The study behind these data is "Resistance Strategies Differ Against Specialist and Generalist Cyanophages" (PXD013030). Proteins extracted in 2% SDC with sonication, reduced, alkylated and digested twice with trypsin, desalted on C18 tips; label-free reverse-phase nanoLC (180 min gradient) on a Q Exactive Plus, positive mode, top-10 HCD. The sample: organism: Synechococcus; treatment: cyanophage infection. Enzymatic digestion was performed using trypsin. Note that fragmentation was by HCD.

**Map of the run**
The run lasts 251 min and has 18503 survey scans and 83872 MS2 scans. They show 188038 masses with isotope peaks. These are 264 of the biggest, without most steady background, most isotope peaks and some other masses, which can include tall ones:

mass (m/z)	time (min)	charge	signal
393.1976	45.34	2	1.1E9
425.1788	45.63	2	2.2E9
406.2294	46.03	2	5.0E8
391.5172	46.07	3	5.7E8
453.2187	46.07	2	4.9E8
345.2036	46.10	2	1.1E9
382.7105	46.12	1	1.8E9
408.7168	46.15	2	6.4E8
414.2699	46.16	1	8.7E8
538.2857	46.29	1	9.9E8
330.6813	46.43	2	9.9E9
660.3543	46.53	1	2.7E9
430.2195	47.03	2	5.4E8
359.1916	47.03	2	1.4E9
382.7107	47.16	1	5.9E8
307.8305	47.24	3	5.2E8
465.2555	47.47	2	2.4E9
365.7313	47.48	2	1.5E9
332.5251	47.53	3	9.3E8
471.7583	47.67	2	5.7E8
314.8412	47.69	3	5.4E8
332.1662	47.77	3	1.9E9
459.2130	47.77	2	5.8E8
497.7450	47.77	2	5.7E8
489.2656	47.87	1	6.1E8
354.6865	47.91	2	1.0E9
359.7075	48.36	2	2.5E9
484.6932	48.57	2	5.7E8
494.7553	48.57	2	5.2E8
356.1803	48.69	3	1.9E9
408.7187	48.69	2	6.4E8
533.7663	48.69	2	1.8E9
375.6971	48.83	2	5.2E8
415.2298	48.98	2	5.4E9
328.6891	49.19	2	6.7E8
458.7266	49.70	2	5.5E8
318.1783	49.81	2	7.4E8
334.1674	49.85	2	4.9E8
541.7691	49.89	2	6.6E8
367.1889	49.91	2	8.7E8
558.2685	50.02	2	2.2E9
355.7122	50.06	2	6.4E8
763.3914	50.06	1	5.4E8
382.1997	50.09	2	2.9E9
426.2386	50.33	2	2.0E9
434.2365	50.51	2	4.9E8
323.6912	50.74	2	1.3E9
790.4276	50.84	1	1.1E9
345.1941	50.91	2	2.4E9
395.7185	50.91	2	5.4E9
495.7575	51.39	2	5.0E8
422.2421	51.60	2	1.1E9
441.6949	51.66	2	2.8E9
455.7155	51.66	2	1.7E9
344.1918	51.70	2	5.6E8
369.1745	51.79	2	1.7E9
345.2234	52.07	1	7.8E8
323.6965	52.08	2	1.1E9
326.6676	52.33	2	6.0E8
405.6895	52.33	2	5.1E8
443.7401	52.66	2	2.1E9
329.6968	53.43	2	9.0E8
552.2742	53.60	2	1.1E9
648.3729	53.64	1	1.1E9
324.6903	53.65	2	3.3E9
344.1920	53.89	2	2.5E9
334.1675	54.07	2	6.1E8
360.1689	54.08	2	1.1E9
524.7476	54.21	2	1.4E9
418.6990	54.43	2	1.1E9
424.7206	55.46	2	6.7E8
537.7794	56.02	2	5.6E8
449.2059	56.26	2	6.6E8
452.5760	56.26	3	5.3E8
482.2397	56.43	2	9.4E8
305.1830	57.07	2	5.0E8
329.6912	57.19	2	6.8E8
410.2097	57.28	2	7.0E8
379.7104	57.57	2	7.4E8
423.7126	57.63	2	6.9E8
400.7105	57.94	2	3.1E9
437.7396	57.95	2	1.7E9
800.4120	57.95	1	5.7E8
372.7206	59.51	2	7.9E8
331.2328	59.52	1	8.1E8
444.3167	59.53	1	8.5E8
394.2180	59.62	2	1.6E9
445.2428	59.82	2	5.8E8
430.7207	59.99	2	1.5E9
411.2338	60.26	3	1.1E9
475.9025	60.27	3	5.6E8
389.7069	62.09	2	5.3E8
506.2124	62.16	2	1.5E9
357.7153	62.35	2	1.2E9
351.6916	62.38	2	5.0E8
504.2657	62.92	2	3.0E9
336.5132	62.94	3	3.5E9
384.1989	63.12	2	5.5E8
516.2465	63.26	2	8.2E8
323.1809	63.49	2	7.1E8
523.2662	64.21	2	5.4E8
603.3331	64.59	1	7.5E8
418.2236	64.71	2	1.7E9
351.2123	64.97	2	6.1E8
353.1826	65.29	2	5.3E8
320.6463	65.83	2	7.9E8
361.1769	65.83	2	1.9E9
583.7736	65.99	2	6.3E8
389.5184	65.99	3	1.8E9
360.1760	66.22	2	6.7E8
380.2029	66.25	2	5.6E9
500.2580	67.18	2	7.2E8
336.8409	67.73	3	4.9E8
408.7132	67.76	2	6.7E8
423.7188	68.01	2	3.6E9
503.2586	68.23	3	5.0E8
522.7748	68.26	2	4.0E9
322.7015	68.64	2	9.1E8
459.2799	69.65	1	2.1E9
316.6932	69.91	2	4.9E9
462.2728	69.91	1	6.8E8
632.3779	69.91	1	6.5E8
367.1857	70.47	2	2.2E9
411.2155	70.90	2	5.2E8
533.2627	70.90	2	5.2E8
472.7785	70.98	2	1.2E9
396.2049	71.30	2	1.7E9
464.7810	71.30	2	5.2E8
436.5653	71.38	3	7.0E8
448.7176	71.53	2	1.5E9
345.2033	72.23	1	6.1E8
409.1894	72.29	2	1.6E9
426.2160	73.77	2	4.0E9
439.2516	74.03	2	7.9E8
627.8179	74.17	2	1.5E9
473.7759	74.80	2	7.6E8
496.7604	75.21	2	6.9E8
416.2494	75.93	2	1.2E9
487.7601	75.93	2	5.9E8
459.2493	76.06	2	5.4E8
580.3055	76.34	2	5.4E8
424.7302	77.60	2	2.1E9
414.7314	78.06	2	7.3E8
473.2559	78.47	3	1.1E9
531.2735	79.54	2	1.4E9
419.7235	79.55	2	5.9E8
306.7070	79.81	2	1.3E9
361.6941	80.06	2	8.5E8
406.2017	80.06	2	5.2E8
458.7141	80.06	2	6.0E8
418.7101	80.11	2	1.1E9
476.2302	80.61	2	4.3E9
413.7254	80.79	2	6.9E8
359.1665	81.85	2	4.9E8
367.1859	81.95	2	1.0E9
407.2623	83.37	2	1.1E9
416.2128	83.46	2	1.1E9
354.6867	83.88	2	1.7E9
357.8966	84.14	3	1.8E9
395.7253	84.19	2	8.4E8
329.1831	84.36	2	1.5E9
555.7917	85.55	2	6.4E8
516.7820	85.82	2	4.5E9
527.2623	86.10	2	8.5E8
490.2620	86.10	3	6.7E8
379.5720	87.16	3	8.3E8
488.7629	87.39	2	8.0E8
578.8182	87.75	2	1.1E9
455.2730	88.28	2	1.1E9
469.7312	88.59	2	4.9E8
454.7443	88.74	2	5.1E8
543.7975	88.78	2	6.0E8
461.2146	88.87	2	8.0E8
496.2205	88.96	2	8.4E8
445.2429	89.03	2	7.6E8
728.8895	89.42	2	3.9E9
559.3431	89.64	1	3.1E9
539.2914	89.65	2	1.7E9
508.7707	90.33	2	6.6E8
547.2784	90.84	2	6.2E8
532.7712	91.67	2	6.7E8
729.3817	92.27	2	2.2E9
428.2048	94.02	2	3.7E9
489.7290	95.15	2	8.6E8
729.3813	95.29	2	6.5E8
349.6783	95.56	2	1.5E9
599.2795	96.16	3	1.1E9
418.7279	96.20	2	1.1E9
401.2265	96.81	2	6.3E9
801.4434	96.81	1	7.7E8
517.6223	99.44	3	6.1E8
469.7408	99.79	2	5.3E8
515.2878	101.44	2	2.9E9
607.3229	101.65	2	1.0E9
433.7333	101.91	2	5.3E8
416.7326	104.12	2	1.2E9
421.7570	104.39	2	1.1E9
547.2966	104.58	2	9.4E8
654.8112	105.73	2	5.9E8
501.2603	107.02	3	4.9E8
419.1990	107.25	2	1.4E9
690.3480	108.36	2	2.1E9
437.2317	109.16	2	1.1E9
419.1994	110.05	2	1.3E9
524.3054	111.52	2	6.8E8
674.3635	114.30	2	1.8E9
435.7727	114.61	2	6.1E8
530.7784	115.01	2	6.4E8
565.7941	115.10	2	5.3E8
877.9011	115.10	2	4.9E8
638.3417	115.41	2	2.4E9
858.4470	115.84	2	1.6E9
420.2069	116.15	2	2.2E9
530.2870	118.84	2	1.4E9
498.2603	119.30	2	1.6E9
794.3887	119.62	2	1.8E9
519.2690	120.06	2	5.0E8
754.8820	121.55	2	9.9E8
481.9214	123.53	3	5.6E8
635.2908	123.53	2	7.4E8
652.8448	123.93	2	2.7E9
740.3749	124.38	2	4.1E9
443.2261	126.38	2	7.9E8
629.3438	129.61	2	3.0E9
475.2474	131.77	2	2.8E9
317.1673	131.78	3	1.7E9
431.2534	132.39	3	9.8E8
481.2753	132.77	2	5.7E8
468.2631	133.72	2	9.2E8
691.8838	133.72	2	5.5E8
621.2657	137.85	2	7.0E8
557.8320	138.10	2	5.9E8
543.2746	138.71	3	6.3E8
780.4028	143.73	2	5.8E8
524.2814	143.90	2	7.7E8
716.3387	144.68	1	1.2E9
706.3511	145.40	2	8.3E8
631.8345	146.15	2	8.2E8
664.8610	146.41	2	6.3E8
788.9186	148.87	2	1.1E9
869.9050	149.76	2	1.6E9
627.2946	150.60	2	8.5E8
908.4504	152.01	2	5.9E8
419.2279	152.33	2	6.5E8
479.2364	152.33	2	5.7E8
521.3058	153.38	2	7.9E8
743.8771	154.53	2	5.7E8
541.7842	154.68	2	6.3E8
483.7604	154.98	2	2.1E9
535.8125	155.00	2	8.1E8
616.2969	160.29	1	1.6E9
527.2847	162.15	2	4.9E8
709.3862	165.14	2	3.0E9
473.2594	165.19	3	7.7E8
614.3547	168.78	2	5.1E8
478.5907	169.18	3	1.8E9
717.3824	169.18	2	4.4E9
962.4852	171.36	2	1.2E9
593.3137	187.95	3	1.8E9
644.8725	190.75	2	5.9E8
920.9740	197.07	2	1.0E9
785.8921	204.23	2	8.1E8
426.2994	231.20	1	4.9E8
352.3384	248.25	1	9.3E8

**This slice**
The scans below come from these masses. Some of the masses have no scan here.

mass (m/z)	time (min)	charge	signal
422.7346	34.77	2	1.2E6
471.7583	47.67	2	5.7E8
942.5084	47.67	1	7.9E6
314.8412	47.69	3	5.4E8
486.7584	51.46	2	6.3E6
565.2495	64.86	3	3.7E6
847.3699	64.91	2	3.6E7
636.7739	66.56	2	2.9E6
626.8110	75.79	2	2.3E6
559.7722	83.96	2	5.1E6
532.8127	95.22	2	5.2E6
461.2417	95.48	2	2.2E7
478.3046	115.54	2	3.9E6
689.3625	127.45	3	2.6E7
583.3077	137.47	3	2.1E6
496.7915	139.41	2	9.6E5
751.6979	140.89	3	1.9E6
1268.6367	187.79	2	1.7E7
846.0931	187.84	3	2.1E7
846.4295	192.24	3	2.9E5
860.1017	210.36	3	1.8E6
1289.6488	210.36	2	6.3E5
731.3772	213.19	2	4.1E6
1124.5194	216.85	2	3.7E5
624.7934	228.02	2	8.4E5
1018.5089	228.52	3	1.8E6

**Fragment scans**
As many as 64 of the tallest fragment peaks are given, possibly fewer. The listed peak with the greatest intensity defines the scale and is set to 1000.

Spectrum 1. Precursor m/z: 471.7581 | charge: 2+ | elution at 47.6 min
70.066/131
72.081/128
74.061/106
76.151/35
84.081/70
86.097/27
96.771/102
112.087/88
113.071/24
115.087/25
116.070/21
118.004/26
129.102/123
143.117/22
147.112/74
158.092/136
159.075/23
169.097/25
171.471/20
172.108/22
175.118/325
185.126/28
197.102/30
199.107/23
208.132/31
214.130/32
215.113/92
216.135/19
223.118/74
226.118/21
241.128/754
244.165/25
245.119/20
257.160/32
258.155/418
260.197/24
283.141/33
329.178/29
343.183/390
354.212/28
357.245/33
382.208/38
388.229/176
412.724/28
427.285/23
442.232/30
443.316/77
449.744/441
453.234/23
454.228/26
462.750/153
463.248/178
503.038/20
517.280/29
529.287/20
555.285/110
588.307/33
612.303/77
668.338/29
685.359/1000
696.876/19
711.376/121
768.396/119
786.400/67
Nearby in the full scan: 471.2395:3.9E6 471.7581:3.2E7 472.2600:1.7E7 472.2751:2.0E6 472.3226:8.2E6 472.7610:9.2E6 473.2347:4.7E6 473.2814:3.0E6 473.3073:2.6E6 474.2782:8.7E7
Peak annotations: 175.118 is y1 +R; 388.229 is y4 +GVG; 588.307 is y6 +AE; 685.359 is y7 +P; 343.183 is y7 2+; 258.155 is b2 +TR; 555.285 is b5 +PAE; 612.303 is b6 +G; 711.376 is b7 +V; 768.396 is b8 +G; 158.092 is y1-NH3; 214.130 is y2-H2O; 215.113 is y2-NH3; 668.338 is y7-NH3; 412.724 is y8-NH3 2+; 241.128 is b2-NH3; 74.061 is a1; 462.750 is parent-H2O 2+; 463.248 is parent-NH3 2+; 169.097 is internal PA; 454.228 is internal PAEGV; 70.066 is Imm-P; 72.081 is Imm-V; 112.087 is Imm-R-NH3
Candidate: TRPAEGVGR [0.99]

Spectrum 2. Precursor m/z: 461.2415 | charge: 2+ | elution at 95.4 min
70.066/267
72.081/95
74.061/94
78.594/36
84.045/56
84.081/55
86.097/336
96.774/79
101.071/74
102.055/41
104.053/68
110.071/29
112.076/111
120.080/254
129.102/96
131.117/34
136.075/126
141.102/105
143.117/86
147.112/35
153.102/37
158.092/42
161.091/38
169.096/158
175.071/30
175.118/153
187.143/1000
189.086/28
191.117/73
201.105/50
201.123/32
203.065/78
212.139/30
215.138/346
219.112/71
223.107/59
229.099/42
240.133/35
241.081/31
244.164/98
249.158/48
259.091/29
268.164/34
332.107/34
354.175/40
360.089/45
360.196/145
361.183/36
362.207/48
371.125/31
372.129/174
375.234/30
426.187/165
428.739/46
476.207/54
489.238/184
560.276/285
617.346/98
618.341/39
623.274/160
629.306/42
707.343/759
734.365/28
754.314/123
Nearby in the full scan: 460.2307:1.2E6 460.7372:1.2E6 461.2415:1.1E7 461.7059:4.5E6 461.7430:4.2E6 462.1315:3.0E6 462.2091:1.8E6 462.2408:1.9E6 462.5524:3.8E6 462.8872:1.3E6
Peak annotations: 175.118 is y1 +R; 360.196 is y4 +GGA; 489.238 is y5 +E; 560.276 is y6 +A; 707.343 is y7 +F; 354.175 is y7 2+; 215.138 is b2 +TL; 362.207 is b3 +F; 158.092 is y1-NH3; 74.061 is a1; 187.143 is a2; 191.117 is internal FA-CO; 219.112 is internal FA; 84.045 is Imm-E-H2O; 86.097 is Imm-L/I; 102.055 is Imm-E; 120.080 is Imm-F
Candidate: TLFAEGGAR [0.99]

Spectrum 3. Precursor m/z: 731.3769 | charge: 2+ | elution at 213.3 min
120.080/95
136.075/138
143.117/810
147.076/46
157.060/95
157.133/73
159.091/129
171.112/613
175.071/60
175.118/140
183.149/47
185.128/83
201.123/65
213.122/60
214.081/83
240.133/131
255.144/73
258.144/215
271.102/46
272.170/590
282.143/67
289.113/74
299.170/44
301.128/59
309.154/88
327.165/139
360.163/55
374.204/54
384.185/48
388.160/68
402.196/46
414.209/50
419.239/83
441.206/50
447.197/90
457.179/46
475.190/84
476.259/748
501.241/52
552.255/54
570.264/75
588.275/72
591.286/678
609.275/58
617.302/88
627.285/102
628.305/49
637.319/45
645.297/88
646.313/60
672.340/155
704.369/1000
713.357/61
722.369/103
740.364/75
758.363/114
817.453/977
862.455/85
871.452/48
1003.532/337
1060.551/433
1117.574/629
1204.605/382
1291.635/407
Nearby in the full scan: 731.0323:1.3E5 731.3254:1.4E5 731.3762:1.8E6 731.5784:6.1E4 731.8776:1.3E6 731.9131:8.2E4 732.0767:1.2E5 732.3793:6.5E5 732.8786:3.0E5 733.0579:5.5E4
Peak annotations: 175.118 is y1 +R; 272.170 is y2 +P; 419.239 is y3 +F; 476.259 is y4 +G; 591.286 is y5 +D; 704.369 is y6 +L; 817.453 is y7 +L; 1003.532 is y8 +W; 1060.551 is y9 +G; 1117.574 is y10 +G; 1204.605 is y11 +S; 1291.635 is y12 +S; 171.112 is b2 +GL; 258.144 is b3 +S; 402.196 is b5 +SG; 645.297 is b7 +GW; 255.144 is y2-NH3; 637.319 is y12-H2O 2+; 240.133 is b3-H2O; 327.165 is b4-H2O; 384.185 is b5-H2O; 441.206 is b6-H2O; 627.285 is b7-H2O; 740.364 is b8-H2O; 143.117 is a2; 374.204 is a5; 617.302 is a7; 722.369 is parent-H2O 2+; 147.076 is internal SS-CO; 157.060 is internal SS-H2O; 175.071 is internal SS; 201.123 is internal LS; 289.113 is internal SSGG; 301.128 is internal GGW; 388.160 is internal SGGW; 414.209 is internal GGWL; 120.080 is Imm-F; 159.091 is Imm-W
Candidate: GLSSGGWLLDGFPR [0.99]

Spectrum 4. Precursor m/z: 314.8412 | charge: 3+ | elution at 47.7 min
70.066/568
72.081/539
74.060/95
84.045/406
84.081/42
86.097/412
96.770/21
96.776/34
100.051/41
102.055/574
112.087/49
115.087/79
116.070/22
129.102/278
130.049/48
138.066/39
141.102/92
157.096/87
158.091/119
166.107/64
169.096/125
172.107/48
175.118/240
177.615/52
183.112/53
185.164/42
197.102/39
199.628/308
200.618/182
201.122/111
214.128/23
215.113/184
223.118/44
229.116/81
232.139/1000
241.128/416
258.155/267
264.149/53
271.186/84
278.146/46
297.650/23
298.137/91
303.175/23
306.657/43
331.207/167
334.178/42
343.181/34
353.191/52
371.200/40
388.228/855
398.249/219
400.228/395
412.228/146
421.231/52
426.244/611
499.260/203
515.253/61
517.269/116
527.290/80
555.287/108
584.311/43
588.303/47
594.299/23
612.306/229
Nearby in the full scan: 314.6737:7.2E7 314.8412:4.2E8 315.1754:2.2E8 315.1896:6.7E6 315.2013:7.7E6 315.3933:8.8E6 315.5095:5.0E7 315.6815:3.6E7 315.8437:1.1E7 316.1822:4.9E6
The same neutral mass as scan 1, at another charge and at about the same time. Recurring here: that scan's b2, b5, b6, y1, y4, y6 and y7 2+.
Peak annotations: 175.118 is y1 +R; 232.139 is y2 +G; 331.207 is y3 +V; 166.107 is y3 2+; 388.228 is y4 +G; 517.269 is y5 +E; 588.303 is y6 +A; 343.181 is y7 2+ +P; 421.231 is y8 2+ +R; 258.155 is b2 +TR; 426.244 is b4 +PA; 555.287 is b5 +E; 278.146 is b5 2+; 612.306 is b6 +G; 306.657 is b6 2+; 158.091 is y1-NH3; 214.128 is y2-H2O; 215.113 is y2-NH3; 371.200 is y4-NH3; 499.260 is y5-H2O; 334.178 is y7-H2O 2+; 412.228 is y8-H2O 2+; 241.128 is b2-NH3; 594.299 is b6-H2O; 297.650 is b6-H2O 2+; 74.060 is a1; 398.249 is a4; 527.290 is a5; 584.311 is a6; 129.102 is internal GV-CO; 141.102 is internal PA-CO; 157.096 is internal GV; 169.096 is internal PA; 298.137 is internal PAE; 70.066 is Imm-P; 72.081 is Imm-V; 84.045 is Imm-E-H2O; 102.055 is Imm-E; 112.087 is Imm-R-NH3
Candidate: TRPAEGVGR [0.99]

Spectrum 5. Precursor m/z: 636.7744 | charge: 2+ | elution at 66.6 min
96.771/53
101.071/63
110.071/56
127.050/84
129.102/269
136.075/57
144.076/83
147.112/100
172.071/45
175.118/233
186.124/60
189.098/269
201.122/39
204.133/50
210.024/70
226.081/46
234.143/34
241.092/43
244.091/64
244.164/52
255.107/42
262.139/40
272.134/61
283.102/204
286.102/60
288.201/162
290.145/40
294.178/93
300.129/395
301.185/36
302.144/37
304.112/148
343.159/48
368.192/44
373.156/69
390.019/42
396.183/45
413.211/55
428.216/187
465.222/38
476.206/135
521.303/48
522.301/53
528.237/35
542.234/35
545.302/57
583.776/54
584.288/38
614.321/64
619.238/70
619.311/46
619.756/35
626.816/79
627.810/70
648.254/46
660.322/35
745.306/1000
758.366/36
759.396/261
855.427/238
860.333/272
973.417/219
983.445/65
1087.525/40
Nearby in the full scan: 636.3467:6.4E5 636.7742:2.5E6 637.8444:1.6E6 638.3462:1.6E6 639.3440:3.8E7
Peak annotations: 175.118 is y1 +R; 290.145 is y2 +D; 476.206 is y4 +GE; 648.254 is y6 +GD; 745.306 is y7 +P; 373.156 is y7 2+; 860.333 is y8 +D; 973.417 is y9 +I; 172.071 is b1 +(+57.02)-N; 300.129 is b2 +Q; 413.211 is b3 +I; 528.237 is b4 +D; 542.234 is y10-H2O 2+; 283.102 is b2-NH3; 396.183 is b3-NH3; 144.076 is a1; 272.134 is a2; 101.071 is Imm-Q
Candidate: (+57.02)-NQIDPGDGEDR [0.85]

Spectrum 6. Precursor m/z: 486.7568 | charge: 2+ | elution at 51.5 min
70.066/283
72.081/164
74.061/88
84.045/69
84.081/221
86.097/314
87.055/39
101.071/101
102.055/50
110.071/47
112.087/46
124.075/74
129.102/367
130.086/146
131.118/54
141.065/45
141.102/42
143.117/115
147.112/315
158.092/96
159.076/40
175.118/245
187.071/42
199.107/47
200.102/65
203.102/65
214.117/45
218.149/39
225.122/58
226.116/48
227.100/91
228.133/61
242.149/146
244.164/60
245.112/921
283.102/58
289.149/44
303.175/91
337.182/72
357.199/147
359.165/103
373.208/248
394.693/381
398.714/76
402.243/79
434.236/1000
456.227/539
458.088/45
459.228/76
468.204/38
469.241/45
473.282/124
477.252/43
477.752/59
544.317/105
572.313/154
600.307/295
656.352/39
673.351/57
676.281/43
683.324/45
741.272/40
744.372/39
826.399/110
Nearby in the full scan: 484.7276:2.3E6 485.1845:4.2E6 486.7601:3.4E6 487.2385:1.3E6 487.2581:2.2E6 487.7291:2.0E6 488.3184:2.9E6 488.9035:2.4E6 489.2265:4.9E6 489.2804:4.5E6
Peak annotations: 147.112 is y1 +K; 373.208 is y3 +PE; 359.165 is b3 +SRD; 600.307 is b5 +QI; 826.399 is b7 +PE; 129.102 is y1-H2O; 130.086 is y1-NH3; 434.236 is y7-H2O 2+; 572.313 is a5; 477.752 is parent-H2O 2+; 70.066 is Imm-P; 84.045 is Imm-E-H2O; 84.081 is Imm-K-NH3; 86.097 is Imm-L/I; 101.071 is Imm-Q; 102.055 is Imm-E; 112.087 is Imm-R-NH3
Candidate: SRDQIPEK [0.80]

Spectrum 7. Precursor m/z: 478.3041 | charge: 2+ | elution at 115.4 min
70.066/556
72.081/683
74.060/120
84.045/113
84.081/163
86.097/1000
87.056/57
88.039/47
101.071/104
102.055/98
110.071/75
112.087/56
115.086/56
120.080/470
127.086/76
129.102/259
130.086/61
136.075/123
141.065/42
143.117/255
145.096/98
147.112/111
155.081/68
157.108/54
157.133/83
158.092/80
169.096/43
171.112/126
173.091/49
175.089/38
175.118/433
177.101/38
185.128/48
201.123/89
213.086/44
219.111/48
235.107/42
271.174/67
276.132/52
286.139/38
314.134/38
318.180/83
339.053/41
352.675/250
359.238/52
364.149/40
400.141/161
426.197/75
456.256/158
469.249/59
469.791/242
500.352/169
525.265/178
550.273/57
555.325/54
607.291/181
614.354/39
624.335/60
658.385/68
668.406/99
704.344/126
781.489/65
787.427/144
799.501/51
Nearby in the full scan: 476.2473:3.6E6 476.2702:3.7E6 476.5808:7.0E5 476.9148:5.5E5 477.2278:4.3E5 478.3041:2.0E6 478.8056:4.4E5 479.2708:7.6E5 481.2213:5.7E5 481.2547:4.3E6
Peak annotations: 175.118 is y1 +R; 500.352 is y4 +VIL; 799.501 is y7 +AID; 456.256 is b4; 555.325 is b5 +V; 668.406 is b6 +I; 781.489 is b7 +L; 157.108 is y1-H2O; 158.092 is y1-NH3; 271.174 is y2-NH3; 469.791 is parent-NH3 2+; 72.081 is Imm-V; 86.097 is Imm-L/I; 88.039 is Imm-D; 112.087 is Imm-R-NH3
Candidate: RAIDVILR [0.99]

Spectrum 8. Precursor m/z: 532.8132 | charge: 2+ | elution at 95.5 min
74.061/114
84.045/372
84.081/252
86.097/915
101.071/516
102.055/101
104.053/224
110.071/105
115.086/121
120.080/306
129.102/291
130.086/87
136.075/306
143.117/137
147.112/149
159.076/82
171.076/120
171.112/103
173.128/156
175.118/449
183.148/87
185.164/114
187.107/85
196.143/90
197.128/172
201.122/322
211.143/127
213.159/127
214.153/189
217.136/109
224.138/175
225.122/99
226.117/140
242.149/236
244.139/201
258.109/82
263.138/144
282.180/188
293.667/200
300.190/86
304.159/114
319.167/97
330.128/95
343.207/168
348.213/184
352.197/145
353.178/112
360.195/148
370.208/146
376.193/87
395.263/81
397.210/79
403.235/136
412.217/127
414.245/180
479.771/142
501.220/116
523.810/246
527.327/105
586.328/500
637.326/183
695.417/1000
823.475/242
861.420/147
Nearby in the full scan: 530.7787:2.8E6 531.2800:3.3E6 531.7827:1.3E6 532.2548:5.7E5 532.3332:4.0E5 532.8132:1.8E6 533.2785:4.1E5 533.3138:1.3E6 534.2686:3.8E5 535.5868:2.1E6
Peak annotations: 175.118 is y1 +R; 343.207 is y3 +PA; 414.245 is y4 +A; 527.327 is y5 +L; 695.417 is y7 +PA; 348.213 is y7 2+; 823.475 is y8 +Q; 242.149 is b2 +QL; 370.208 is b3 +Q; 224.138 is b2-H2O; 225.122 is b2-NH3; 352.197 is b3-H2O; 353.178 is b3-NH3; 101.071 is a1; 214.153 is a2; 523.810 is parent-H2O 2+; 226.117 is internal QP; 282.180 is internal PAL; 84.045 is Imm-Q-NH3; 86.097 is Imm-L/I
Candidate: QLQPALAPAR [0.99]

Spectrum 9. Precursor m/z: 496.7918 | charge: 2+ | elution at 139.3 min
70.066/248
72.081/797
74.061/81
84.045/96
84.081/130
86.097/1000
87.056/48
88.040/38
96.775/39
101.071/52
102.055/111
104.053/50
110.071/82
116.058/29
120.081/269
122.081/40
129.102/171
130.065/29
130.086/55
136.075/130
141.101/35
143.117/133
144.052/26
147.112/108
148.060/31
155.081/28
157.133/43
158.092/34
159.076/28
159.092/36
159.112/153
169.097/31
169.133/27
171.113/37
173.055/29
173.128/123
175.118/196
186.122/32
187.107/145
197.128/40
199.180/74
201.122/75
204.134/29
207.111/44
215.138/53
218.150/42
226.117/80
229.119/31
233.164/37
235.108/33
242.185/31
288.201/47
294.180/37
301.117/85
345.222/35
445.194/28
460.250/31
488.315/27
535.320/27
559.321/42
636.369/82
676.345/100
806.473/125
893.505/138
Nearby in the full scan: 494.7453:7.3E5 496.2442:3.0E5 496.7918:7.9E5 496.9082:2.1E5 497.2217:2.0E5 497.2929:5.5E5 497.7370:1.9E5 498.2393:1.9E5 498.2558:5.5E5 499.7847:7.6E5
Peak annotations: 147.112 is y1 +K; 218.150 is y2 +A; 535.320 is y5 +AFV; 636.369 is y6 +T; 806.473 is y8 +GL; 893.505 is y9 +S; 187.107 is b2 +VS; 129.102 is y1-H2O; 130.086 is y1-NH3; 201.122 is y2-NH3; 169.097 is b2-H2O; 226.117 is b3-H2O; 159.112 is a2; 143.117 is internal GL-CO; 171.113 is internal GL; 197.128 is internal LT-H2O; 215.138 is internal LT; 72.081 is Imm-V; 74.061 is Imm-T; 84.081 is Imm-K-NH3; 86.097 is Imm-L/I; 120.081 is Imm-F
Candidate: VSGLTAFVAK [0.99]

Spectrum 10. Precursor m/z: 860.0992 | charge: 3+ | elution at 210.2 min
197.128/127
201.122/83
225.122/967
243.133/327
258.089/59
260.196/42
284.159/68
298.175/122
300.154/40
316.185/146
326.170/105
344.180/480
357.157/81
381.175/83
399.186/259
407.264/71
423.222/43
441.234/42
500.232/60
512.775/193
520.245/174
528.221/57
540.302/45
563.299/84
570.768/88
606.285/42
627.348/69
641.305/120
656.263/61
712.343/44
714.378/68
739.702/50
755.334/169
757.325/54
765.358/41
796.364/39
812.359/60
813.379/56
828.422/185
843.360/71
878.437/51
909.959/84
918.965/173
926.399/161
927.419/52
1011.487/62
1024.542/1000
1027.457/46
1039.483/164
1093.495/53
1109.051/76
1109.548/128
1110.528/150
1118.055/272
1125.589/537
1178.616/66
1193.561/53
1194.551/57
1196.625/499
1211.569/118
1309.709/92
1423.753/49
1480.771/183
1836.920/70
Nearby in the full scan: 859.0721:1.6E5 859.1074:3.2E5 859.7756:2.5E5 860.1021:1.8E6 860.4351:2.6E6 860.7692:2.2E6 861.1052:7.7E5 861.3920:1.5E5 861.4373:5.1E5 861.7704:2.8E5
Peak annotations: 260.196 is y2 +IK; 407.264 is y3 +F; 627.348 is y5 +GY; 714.378 is y6 +S; 828.422 is y7 +N; 1024.542 is y9 +PV; 512.775 is y9 2+; 1125.589 is y10 +T; 563.299 is y10 2+; 1196.625 is y11 +A; 1309.709 is y12 +L; 1423.753 is y13 +N; 1480.771 is y14 +G; 1836.920 is y17 +PC(+57.02)V; 918.965 is y17 2+; 1118.055 is y21 2+; 243.133 is b2 +(+42.01)-TV; 344.180 is b3 +T; 441.234 is b4 +P; 540.302 is b5 +V; 1178.616 is y11-H2O; 909.959 is y17-H2O 2+; 1011.487 is y19-NH3 2+; 1109.051 is y21-H2O 2+; 1109.548 is y21-NH3 2+; 225.122 is b2-H2O; 326.170 is b3-H2O; 423.222 is b4-H2O; 316.185 is a3; 197.128 is internal PV; 201.122 is internal VT; 258.089 is internal PC(+57.02); 284.159 is internal PVS; 298.175 is internal VTP; 357.157 is internal PC(+57.02)V; 399.186 is internal PVSD; 528.221 is internal PC(+57.02)VGN; 641.305 is internal PC(+57.02)VGNL; 656.263 is internal PVSDPC(+57.02)
Candidate: (+42.01)-TVTPVSDPC(+57.02)VGNLATPVNSGYFIK [0.99]

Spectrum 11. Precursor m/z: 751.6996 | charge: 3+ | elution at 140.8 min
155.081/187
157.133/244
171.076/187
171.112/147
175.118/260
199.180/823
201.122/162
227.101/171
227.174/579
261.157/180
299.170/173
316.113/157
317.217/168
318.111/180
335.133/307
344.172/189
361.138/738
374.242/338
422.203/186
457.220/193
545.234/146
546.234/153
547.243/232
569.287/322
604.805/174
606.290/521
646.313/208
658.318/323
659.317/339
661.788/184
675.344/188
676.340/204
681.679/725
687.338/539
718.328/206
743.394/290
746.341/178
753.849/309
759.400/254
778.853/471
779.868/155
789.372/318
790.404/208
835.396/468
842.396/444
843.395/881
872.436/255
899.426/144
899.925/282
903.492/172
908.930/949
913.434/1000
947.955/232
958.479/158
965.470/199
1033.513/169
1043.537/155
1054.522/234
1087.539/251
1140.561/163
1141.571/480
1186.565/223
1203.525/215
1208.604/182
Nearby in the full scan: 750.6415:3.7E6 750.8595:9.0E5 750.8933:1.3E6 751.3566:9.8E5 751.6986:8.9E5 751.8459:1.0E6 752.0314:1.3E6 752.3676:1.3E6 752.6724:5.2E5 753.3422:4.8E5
Peak annotations: 175.118 is y1 +R; 687.338 is y7; 344.172 is y7 2+; 913.434 is y9 +PE; 457.220 is y9 2+; 569.287 is b10 2+; 1208.604 is b11 +A; 604.805 is b11 2+; 947.955 is y18-H2O 2+; 422.203 is b4-NH3
Candidate: NPQVHYIGVEAMPEPAADASR as its M+1 isotope [0.65]

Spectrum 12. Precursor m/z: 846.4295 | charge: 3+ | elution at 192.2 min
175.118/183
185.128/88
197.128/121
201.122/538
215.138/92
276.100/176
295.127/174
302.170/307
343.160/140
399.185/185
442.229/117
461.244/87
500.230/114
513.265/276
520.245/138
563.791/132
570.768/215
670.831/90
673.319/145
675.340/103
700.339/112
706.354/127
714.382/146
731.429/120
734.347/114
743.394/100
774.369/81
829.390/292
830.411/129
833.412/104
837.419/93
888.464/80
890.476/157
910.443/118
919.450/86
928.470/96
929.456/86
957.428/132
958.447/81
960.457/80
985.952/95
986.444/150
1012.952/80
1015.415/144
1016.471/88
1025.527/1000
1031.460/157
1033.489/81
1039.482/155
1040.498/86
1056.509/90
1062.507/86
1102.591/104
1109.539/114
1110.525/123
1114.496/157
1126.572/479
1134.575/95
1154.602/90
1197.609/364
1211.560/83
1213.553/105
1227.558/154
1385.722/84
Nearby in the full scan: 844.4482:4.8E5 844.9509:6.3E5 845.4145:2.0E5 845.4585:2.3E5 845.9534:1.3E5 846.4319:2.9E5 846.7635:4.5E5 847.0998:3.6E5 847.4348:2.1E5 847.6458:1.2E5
Peak annotations: 714.382 is y6; 928.470 is y8 +VN(+0.98); 1025.527 is y9 +P; 513.265 is y9 2+; 1126.572 is y10 +T; 563.791 is y10 2+; 1197.609 is y11 +A; 919.450 is y17 2+; 201.122 is b2 +TV; 302.170 is b3 +T; 700.339 is b7; 957.428 is b9 +PC(+57.02); 1056.509 is b10 +V; 1227.558 is b12 +GN; 1109.539 is y10-NH3; 910.443 is y17-H2O 2+; 185.128 is internal LA; 197.128 is internal PV; 399.185 is internal PVSD
Candidate: TVTPVSDPC(+57.02)VGNLATPVN(+0.98)SGYFIK [0.90]

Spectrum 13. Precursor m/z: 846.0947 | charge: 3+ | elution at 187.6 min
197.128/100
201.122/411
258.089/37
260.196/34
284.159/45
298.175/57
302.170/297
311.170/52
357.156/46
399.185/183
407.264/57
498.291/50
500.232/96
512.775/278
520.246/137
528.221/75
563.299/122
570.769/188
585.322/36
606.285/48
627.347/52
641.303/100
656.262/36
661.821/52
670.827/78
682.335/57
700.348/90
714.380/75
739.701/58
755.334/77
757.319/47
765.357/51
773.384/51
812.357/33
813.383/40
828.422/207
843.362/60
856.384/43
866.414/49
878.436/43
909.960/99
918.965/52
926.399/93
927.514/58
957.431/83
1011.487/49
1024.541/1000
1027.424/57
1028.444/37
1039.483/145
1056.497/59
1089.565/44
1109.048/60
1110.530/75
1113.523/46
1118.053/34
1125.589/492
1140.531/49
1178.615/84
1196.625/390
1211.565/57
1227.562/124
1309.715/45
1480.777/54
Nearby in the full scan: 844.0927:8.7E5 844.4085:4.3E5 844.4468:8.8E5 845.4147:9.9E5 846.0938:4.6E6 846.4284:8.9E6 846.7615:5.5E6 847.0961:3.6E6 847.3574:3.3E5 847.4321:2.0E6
Relative to scan 12, this peptide measures about 1.00 Da lighter. Shared peaks include that scan's b2, b3, b7, b9, b10, b12 and y6. Moved by the same mass, divided by the ion's charge: that scan's y9 to 1024.541, y9 2+ to 512.775, y10 to 1125.589, y10 2+ to 563.299, y11 to 1196.625.
Peak annotations: 260.196 is y2 +IK; 407.264 is y3 +F; 627.347 is y5 +GY; 714.380 is y6 +S; 828.422 is y7 +N; 1024.541 is y9 +PV; 512.775 is y9 2+; 1125.589 is y10 +T; 563.299 is y10 2+; 1196.625 is y11 +A; 1309.715 is y12 +L; 1480.777 is y14 +GN; 918.965 is y17 2+ +PC(+57.02)V; 1118.053 is y21 2+; 201.122 is b2 +TV; 302.170 is b3 +T; 498.291 is b5 +PV; 585.322 is b6 +S; 700.348 is b7 +D; 957.431 is b9 +PC(+57.02); 1056.497 is b10 +V; 1113.523 is b11 +G; 1227.562 is b12 +N; 1178.615 is y11-H2O; 909.960 is y17-H2O 2+; 1011.487 is y19-NH3 2+; 1109.048 is y21-H2O 2+; 284.159 is b3-H2O; 682.335 is b7-H2O; 197.128 is internal PV; 258.089 is internal PC(+57.02); 298.175 is internal VTP; 311.170 is internal PVN; 357.156 is internal PC(+57.02)V; 399.185 is internal PVSD; 528.221 is internal PC(+57.02)VGN; 641.303 is internal PC(+57.02)VGNL
Candidate: TVTPVSDPC(+57.02)VGNLATPVNSGYFIK [0.99]

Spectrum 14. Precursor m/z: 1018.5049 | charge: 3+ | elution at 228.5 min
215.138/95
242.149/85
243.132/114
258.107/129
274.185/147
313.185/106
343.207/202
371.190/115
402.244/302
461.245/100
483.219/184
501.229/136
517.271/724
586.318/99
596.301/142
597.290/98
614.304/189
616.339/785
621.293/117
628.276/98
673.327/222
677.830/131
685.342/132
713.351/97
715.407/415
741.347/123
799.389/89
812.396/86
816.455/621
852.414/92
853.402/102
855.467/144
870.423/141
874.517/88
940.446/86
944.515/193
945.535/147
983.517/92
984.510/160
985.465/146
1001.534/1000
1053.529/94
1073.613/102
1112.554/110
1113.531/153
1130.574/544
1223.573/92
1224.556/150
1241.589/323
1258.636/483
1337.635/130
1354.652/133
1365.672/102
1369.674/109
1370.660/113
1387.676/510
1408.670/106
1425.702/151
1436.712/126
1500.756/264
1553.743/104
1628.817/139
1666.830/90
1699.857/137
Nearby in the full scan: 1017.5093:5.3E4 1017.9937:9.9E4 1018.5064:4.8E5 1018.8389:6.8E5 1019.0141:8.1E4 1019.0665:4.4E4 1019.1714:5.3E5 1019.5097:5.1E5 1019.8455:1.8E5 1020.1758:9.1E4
Peak annotations: 274.185 is y2 +VR; 402.244 is y3 +Q; 517.271 is y4 +D; 616.339 is y5 +V; 715.407 is y6 +V; 816.455 is y7 +T; 944.515 is y8 +Q; 1001.534 is y9 +G; 1130.574 is y10 +E; 1258.636 is y11 +Q; 1387.676 is y12 +E; 1500.756 is y13 +L; 1628.817 is y14 +Q; 1699.857 is y15 +A; 243.132 is b2 +EI; 501.229 is b5 +SNG; 614.304 is b6 +I; 685.342 is b7 +A; 799.389 is b8 +N; 870.423 is b9 +A; 985.465 is b10 +D; 1354.652 is b13 +QQL; 1425.702 is b14 +A; 1553.743 is b15 +Q; 1666.830 is b16 +L; 983.517 is y9-H2O; 984.510 is y9-NH3; 1112.554 is y10-H2O; 1369.674 is y12-H2O; 1370.660 is y12-NH3; 483.219 is b5-H2O; 596.301 is b6-H2O; 597.290 is b6-NH3; 852.414 is b9-H2O; 853.402 is b9-NH3; 1223.573 is b12-H2O; 1224.556 is b12-NH3; 1337.635 is b13-NH3; 1408.670 is b14-NH3; 215.138 is a2; 586.318 is a6; 242.149 is internal QL; 258.107 is internal EQ; 313.185 is internal QLA; 371.190 is internal QLE
Candidate: EISNGIANADQQLAQLEQEGQTVVDQVR [0.99]

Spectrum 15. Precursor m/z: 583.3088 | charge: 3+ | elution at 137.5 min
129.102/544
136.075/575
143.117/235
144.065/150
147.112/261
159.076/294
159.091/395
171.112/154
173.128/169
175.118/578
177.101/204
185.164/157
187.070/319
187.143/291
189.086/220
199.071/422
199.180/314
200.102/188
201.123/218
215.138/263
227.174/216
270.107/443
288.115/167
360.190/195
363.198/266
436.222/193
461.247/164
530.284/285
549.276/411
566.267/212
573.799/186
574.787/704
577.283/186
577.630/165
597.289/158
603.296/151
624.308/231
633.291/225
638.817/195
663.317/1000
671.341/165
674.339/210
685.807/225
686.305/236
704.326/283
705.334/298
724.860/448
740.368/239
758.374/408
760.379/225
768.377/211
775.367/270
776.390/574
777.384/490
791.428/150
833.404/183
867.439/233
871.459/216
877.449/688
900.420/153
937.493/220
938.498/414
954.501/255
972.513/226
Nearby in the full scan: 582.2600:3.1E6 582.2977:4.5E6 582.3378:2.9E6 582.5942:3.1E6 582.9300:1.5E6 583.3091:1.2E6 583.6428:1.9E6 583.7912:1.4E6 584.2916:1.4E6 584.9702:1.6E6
Peak annotations: 175.118 is y1 +R; 363.198 is y3 +TS; 549.276 is y4 +W; 663.317 is y5 +N; 877.449 is y7 +TI; 671.341 is b7; 758.374 is b8 +S; 871.459 is b9 +L; 972.513 is b10 +T; 530.284 is y9-H2O 2+; 740.368 is b8-H2O; 954.501 is b10-H2O; 577.630 is parent-NH3 3+; 159.091 is Imm-W
Candidate: KSVGNANSLTINWTSR [0.99]

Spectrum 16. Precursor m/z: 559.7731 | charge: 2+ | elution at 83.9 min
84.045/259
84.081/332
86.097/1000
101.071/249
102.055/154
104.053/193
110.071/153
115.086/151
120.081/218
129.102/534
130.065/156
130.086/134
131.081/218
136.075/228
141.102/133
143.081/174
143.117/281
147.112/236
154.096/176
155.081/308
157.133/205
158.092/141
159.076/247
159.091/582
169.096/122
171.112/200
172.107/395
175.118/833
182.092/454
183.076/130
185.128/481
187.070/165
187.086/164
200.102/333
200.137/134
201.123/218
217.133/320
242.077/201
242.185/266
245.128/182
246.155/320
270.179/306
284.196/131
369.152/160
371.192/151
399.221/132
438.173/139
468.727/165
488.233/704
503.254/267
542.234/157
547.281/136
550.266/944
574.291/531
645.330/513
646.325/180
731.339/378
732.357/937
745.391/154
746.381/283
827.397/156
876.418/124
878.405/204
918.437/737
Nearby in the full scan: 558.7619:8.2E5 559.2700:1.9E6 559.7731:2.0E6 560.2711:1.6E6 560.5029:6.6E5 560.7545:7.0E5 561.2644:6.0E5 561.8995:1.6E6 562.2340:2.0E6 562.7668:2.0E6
Peak annotations: 175.118 is y1 +R; 246.155 is y2 +A; 503.254 is y4 +QE; 574.291 is y5 +A; 645.330 is y6 +A; 732.357 is y7 +S; 918.437 is y8 +W; 200.102 is b2 +QA; 158.092 is y1-NH3; 182.092 is b2-H2O; 183.076 is b2-NH3; 369.152 is b3-NH3; 101.071 is a1; 172.107 is a2; 550.266 is parent-H2O 2+; 84.045 is Imm-E-H2O; 102.055 is Imm-E; 159.091 is Imm-W
Candidate: QAWSAAQEAR as its M+1 isotope [0.99]

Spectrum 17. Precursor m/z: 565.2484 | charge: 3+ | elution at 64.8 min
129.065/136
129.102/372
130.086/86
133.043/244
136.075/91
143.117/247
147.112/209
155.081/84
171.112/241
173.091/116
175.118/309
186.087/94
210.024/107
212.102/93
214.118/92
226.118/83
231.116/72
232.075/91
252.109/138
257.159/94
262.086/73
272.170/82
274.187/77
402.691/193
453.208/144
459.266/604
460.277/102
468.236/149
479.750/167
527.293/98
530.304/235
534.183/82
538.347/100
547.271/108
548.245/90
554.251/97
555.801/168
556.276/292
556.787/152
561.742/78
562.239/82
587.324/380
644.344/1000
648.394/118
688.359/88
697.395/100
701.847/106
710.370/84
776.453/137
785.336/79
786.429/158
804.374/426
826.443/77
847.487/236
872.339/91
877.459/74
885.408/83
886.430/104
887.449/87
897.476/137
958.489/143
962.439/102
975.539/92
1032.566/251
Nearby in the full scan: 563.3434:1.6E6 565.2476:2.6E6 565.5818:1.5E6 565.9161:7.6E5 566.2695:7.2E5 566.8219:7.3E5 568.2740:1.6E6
Peak annotations: 175.118 is y1 +R; 274.187 is y2 +V; 459.266 is y4 +GQ; 530.304 is y5 +A; 587.324 is y6 +G; 644.344 is y7 +G; 804.374 is y8 +C(+57.02); 402.691 is y8 2+; 962.439 is y10 +GT; 561.742 is y11 2+ +C(+57.02); 129.065 is b2 +AG; 257.159 is y2-NH3; 554.251 is b7-H2O; 186.087 is internal GGA; 133.043 is Imm-C(cam); 562.239 is y11 2+ 13C
Candidate: AGSGPTTC(+57.02)GTC(+57.02)GGAGQVR [0.99]
Likely co-fragmented peptide: AC(+57.02)AEAVSPAPR (2+), giving 232.075 is b2; 272.170 is y2; 527.293 is y5; 697.395 is y7; 826.443 is y8; 897.476 is y9

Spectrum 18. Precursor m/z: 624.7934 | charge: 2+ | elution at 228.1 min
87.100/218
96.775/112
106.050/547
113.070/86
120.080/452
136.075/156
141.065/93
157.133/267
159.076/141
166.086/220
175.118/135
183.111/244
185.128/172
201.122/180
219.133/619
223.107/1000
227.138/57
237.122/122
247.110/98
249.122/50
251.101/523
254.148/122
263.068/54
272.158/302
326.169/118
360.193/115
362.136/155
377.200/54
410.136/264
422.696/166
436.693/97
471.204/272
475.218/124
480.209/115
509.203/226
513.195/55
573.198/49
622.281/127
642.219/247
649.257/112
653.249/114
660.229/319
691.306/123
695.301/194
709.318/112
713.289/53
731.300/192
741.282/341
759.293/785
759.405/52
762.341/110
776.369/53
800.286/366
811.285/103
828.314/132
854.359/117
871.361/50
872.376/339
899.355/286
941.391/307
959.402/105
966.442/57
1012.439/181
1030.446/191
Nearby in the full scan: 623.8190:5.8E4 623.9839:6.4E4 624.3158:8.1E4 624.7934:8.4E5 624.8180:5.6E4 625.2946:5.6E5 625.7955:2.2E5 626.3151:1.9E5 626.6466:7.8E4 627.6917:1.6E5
Peak annotations: 106.050 is y1 +S; 219.133 is y2 +I; 377.200 is y4 +SA; 251.101 is b2 +SY; 513.195 is b4 +FD; 660.229 is b5 +M(+15.99); 759.293 is b6 +V; 872.376 is b7 +I; 959.402 is b8 +S; 1030.446 is b9 +A; 201.122 is y2-H2O; 272.158 is y3-H2O; 642.219 is b5-H2O; 695.301 is b6-CH4SO; 741.282 is b6-H2O; 854.359 is b7-H2O; 941.391 is b8-H2O; 966.442 is b9-CH4SO; 1012.439 is b9-H2O; 223.107 is a2; 731.300 is a6; 141.065 is internal SA-H2O; 157.133 is internal AI-CO; 159.076 is internal SA; 185.128 is internal AI; 247.110 is internal M(+15.99)V; 263.068 is internal DM(+15.99); 360.193 is internal M(+15.99)VI; 362.136 is internal DM(+15.99)V; 410.136 is internal FDM(+15.99); 475.218 is internal DM(+15.99)VI; 509.203 is internal FDM(+15.99)V; 573.198 is internal YFDM(+15.99); 120.080 is Imm-F; 136.075 is Imm-Y
Candidate: SYFDM(+15.99)VISAIS [0.99]

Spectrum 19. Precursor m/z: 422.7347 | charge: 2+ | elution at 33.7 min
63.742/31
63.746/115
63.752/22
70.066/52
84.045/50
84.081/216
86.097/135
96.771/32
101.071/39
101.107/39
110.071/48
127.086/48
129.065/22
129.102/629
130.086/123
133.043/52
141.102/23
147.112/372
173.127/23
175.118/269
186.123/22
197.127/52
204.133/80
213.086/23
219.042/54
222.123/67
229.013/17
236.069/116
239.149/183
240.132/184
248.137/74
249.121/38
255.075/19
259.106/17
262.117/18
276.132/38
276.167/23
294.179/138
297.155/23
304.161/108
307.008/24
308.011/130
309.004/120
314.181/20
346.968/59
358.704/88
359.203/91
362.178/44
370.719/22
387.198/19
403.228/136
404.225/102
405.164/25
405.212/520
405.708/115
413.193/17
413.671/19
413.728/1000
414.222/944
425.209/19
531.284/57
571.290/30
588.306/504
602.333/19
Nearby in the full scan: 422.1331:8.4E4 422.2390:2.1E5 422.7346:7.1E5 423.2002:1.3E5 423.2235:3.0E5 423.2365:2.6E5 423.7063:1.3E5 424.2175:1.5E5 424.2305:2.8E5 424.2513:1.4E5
Peak annotations: 175.118 is y1 +R; 304.161 is y2 +E; 403.228 is y3 +V; 531.284 is y4 +Q; 588.306 is y5 +G; 358.704 is y6 2+ +K; 314.181 is b3 +QKG; 239.149 is b2-H2O; 240.132 is b2-NH3; 297.155 is b3-NH3; 425.209 is b4-NH3; 101.071 is a1; 413.728 is parent-H2O 2+; 414.222 is parent-NH3 2+; 186.123 is internal KG; 84.045 is Imm-E-H2O; 84.081 is Imm-K-NH3; 101.107 is Imm-K
Candidate: QKGQVER [0.99]

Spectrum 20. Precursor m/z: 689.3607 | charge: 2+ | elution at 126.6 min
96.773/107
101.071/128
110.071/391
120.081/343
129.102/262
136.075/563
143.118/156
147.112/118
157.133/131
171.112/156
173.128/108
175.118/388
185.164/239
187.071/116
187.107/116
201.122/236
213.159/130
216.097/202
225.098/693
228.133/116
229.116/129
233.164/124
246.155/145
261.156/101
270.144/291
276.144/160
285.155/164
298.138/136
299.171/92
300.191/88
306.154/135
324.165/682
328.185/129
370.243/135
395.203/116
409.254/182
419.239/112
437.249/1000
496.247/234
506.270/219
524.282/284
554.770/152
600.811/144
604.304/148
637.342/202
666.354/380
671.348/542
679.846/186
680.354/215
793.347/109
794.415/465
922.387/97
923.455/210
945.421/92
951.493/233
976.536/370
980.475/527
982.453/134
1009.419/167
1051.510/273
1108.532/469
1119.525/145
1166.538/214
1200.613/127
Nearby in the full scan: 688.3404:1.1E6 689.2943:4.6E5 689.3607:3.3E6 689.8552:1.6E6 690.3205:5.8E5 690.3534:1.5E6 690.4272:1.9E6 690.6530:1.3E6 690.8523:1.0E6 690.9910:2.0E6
Peak annotations: -
Candidate: none found

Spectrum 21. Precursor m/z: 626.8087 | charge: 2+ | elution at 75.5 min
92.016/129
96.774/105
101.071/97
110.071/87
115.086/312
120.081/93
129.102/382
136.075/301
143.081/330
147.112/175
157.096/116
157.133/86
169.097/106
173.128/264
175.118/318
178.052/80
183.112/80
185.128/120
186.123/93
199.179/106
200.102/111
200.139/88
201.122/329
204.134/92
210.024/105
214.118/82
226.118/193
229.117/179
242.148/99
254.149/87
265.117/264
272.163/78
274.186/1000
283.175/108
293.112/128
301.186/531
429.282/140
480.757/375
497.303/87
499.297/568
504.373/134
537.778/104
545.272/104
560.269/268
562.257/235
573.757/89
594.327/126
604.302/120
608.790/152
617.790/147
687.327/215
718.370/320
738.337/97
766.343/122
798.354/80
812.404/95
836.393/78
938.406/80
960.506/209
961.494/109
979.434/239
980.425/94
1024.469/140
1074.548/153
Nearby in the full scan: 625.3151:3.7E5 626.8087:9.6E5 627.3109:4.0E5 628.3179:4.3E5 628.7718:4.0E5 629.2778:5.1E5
Peak annotations: 175.118 is y1 +R; 274.186 is y2 +V; 718.370 is y6; 960.506 is y8 +GK(+57.02); 480.757 is y8 2+; 293.112 is b2 +YE; 979.434 is b8; 265.117 is a2; 136.075 is Imm-Y
Candidate: YEGK(+57.02)SELDVR [0.75]

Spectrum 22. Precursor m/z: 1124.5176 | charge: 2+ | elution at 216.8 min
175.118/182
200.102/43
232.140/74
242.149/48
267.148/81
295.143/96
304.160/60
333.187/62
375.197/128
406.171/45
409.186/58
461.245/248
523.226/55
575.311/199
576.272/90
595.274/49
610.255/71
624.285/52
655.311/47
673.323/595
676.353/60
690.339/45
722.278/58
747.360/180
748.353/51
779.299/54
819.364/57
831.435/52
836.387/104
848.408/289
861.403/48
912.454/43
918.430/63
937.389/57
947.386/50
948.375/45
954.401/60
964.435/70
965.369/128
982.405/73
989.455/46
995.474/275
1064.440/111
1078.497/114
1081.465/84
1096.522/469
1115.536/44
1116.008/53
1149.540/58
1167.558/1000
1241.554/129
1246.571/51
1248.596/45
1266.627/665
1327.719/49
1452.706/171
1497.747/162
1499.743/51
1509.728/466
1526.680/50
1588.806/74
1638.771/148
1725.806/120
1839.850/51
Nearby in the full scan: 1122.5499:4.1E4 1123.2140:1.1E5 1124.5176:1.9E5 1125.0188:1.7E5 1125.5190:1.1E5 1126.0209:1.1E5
Peak annotations: 175.118 is y1 +R; 304.160 is y2 +E; 375.197 is y3 +A; 575.311 is y5 +SI; 690.339 is y6 +D; 747.360 is y7 +G; 848.408 is y8 +T; 995.474 is y9 +F; 1096.522 is y10 +T; 1167.558 is y11 +A; 1266.627 is y12 +V; 1452.706 is y13 +W; 1509.728 is y14 +G; 1638.771 is y15 +E; 1725.806 is y16 +S; 1839.850 is y17 +N; 295.143 is b2 +FF; 409.186 is b3 +N; 523.226 is b4 +N; 610.255 is b5 +S; 982.405 is b8 +EGW; 1081.465 is b9 +V; 1149.540 is y11-H2O; 722.278 is b6-NH3; 779.299 is b7-NH3; 965.369 is b8-NH3; 1064.440 is b9-NH3; 267.148 is a2; 954.401 is a8; 1116.008 is parent-NH3 2+
Candidate: FFNNSEGWVATFTGDSIAER [0.99]

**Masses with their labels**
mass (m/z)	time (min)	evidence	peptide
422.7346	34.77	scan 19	QKGQVER
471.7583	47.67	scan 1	TRPAEGVGR
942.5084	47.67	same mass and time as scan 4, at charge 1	TRPAEGVGR
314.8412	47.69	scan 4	TRPAEGVGR
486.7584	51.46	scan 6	SRDQIPEK (uncertain)
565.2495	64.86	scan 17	AGSGPTTC(+57.02)GTC(+57.02)GGAGQVR
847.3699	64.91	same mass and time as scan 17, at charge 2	AGSGPTTC(+57.02)GTC(+57.02)GGAGQVR
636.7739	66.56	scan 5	(+57.02)-NQIDPGDGEDR
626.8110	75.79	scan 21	YEGK(+57.02)SELDVR (uncertain)
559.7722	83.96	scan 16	QAWSAAQEAR as its M+1 isotope
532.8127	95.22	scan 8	QLQPALAPAR
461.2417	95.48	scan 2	TLFAEGGAR
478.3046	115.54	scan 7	RAIDVILR
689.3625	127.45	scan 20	not assigned
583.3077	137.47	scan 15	KSVGNANSLTINWTSR
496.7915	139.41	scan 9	VSGLTAFVAK
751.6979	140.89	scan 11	NPQVHYIGVEAMPEPAADASR as its M+1 isotope (uncertain)
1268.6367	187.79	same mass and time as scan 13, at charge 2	TVTPVSDPC(+57.02)VGNLATPVNSGYFIK
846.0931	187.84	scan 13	TVTPVSDPC(+57.02)VGNLATPVNSGYFIK
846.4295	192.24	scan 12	TVTPVSDPC(+57.02)VGNLATPVN(+0.98)SGYFIK
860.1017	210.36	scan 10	(+42.01)-TVTPVSDPC(+57.02)VGNLATPVNSGYFIK
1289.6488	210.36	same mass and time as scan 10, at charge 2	(+42.01)-TVTPVSDPC(+57.02)VGNLATPVNSGYFIK
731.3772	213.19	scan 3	GLSSGGWLLDGFPR
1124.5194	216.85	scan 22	FFNNSEGWVATFTGDSIAER
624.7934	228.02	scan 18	SYFDM(+15.99)VISAIS
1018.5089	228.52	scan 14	EISNGIANADQQLAQLEQEGQTVVDQVR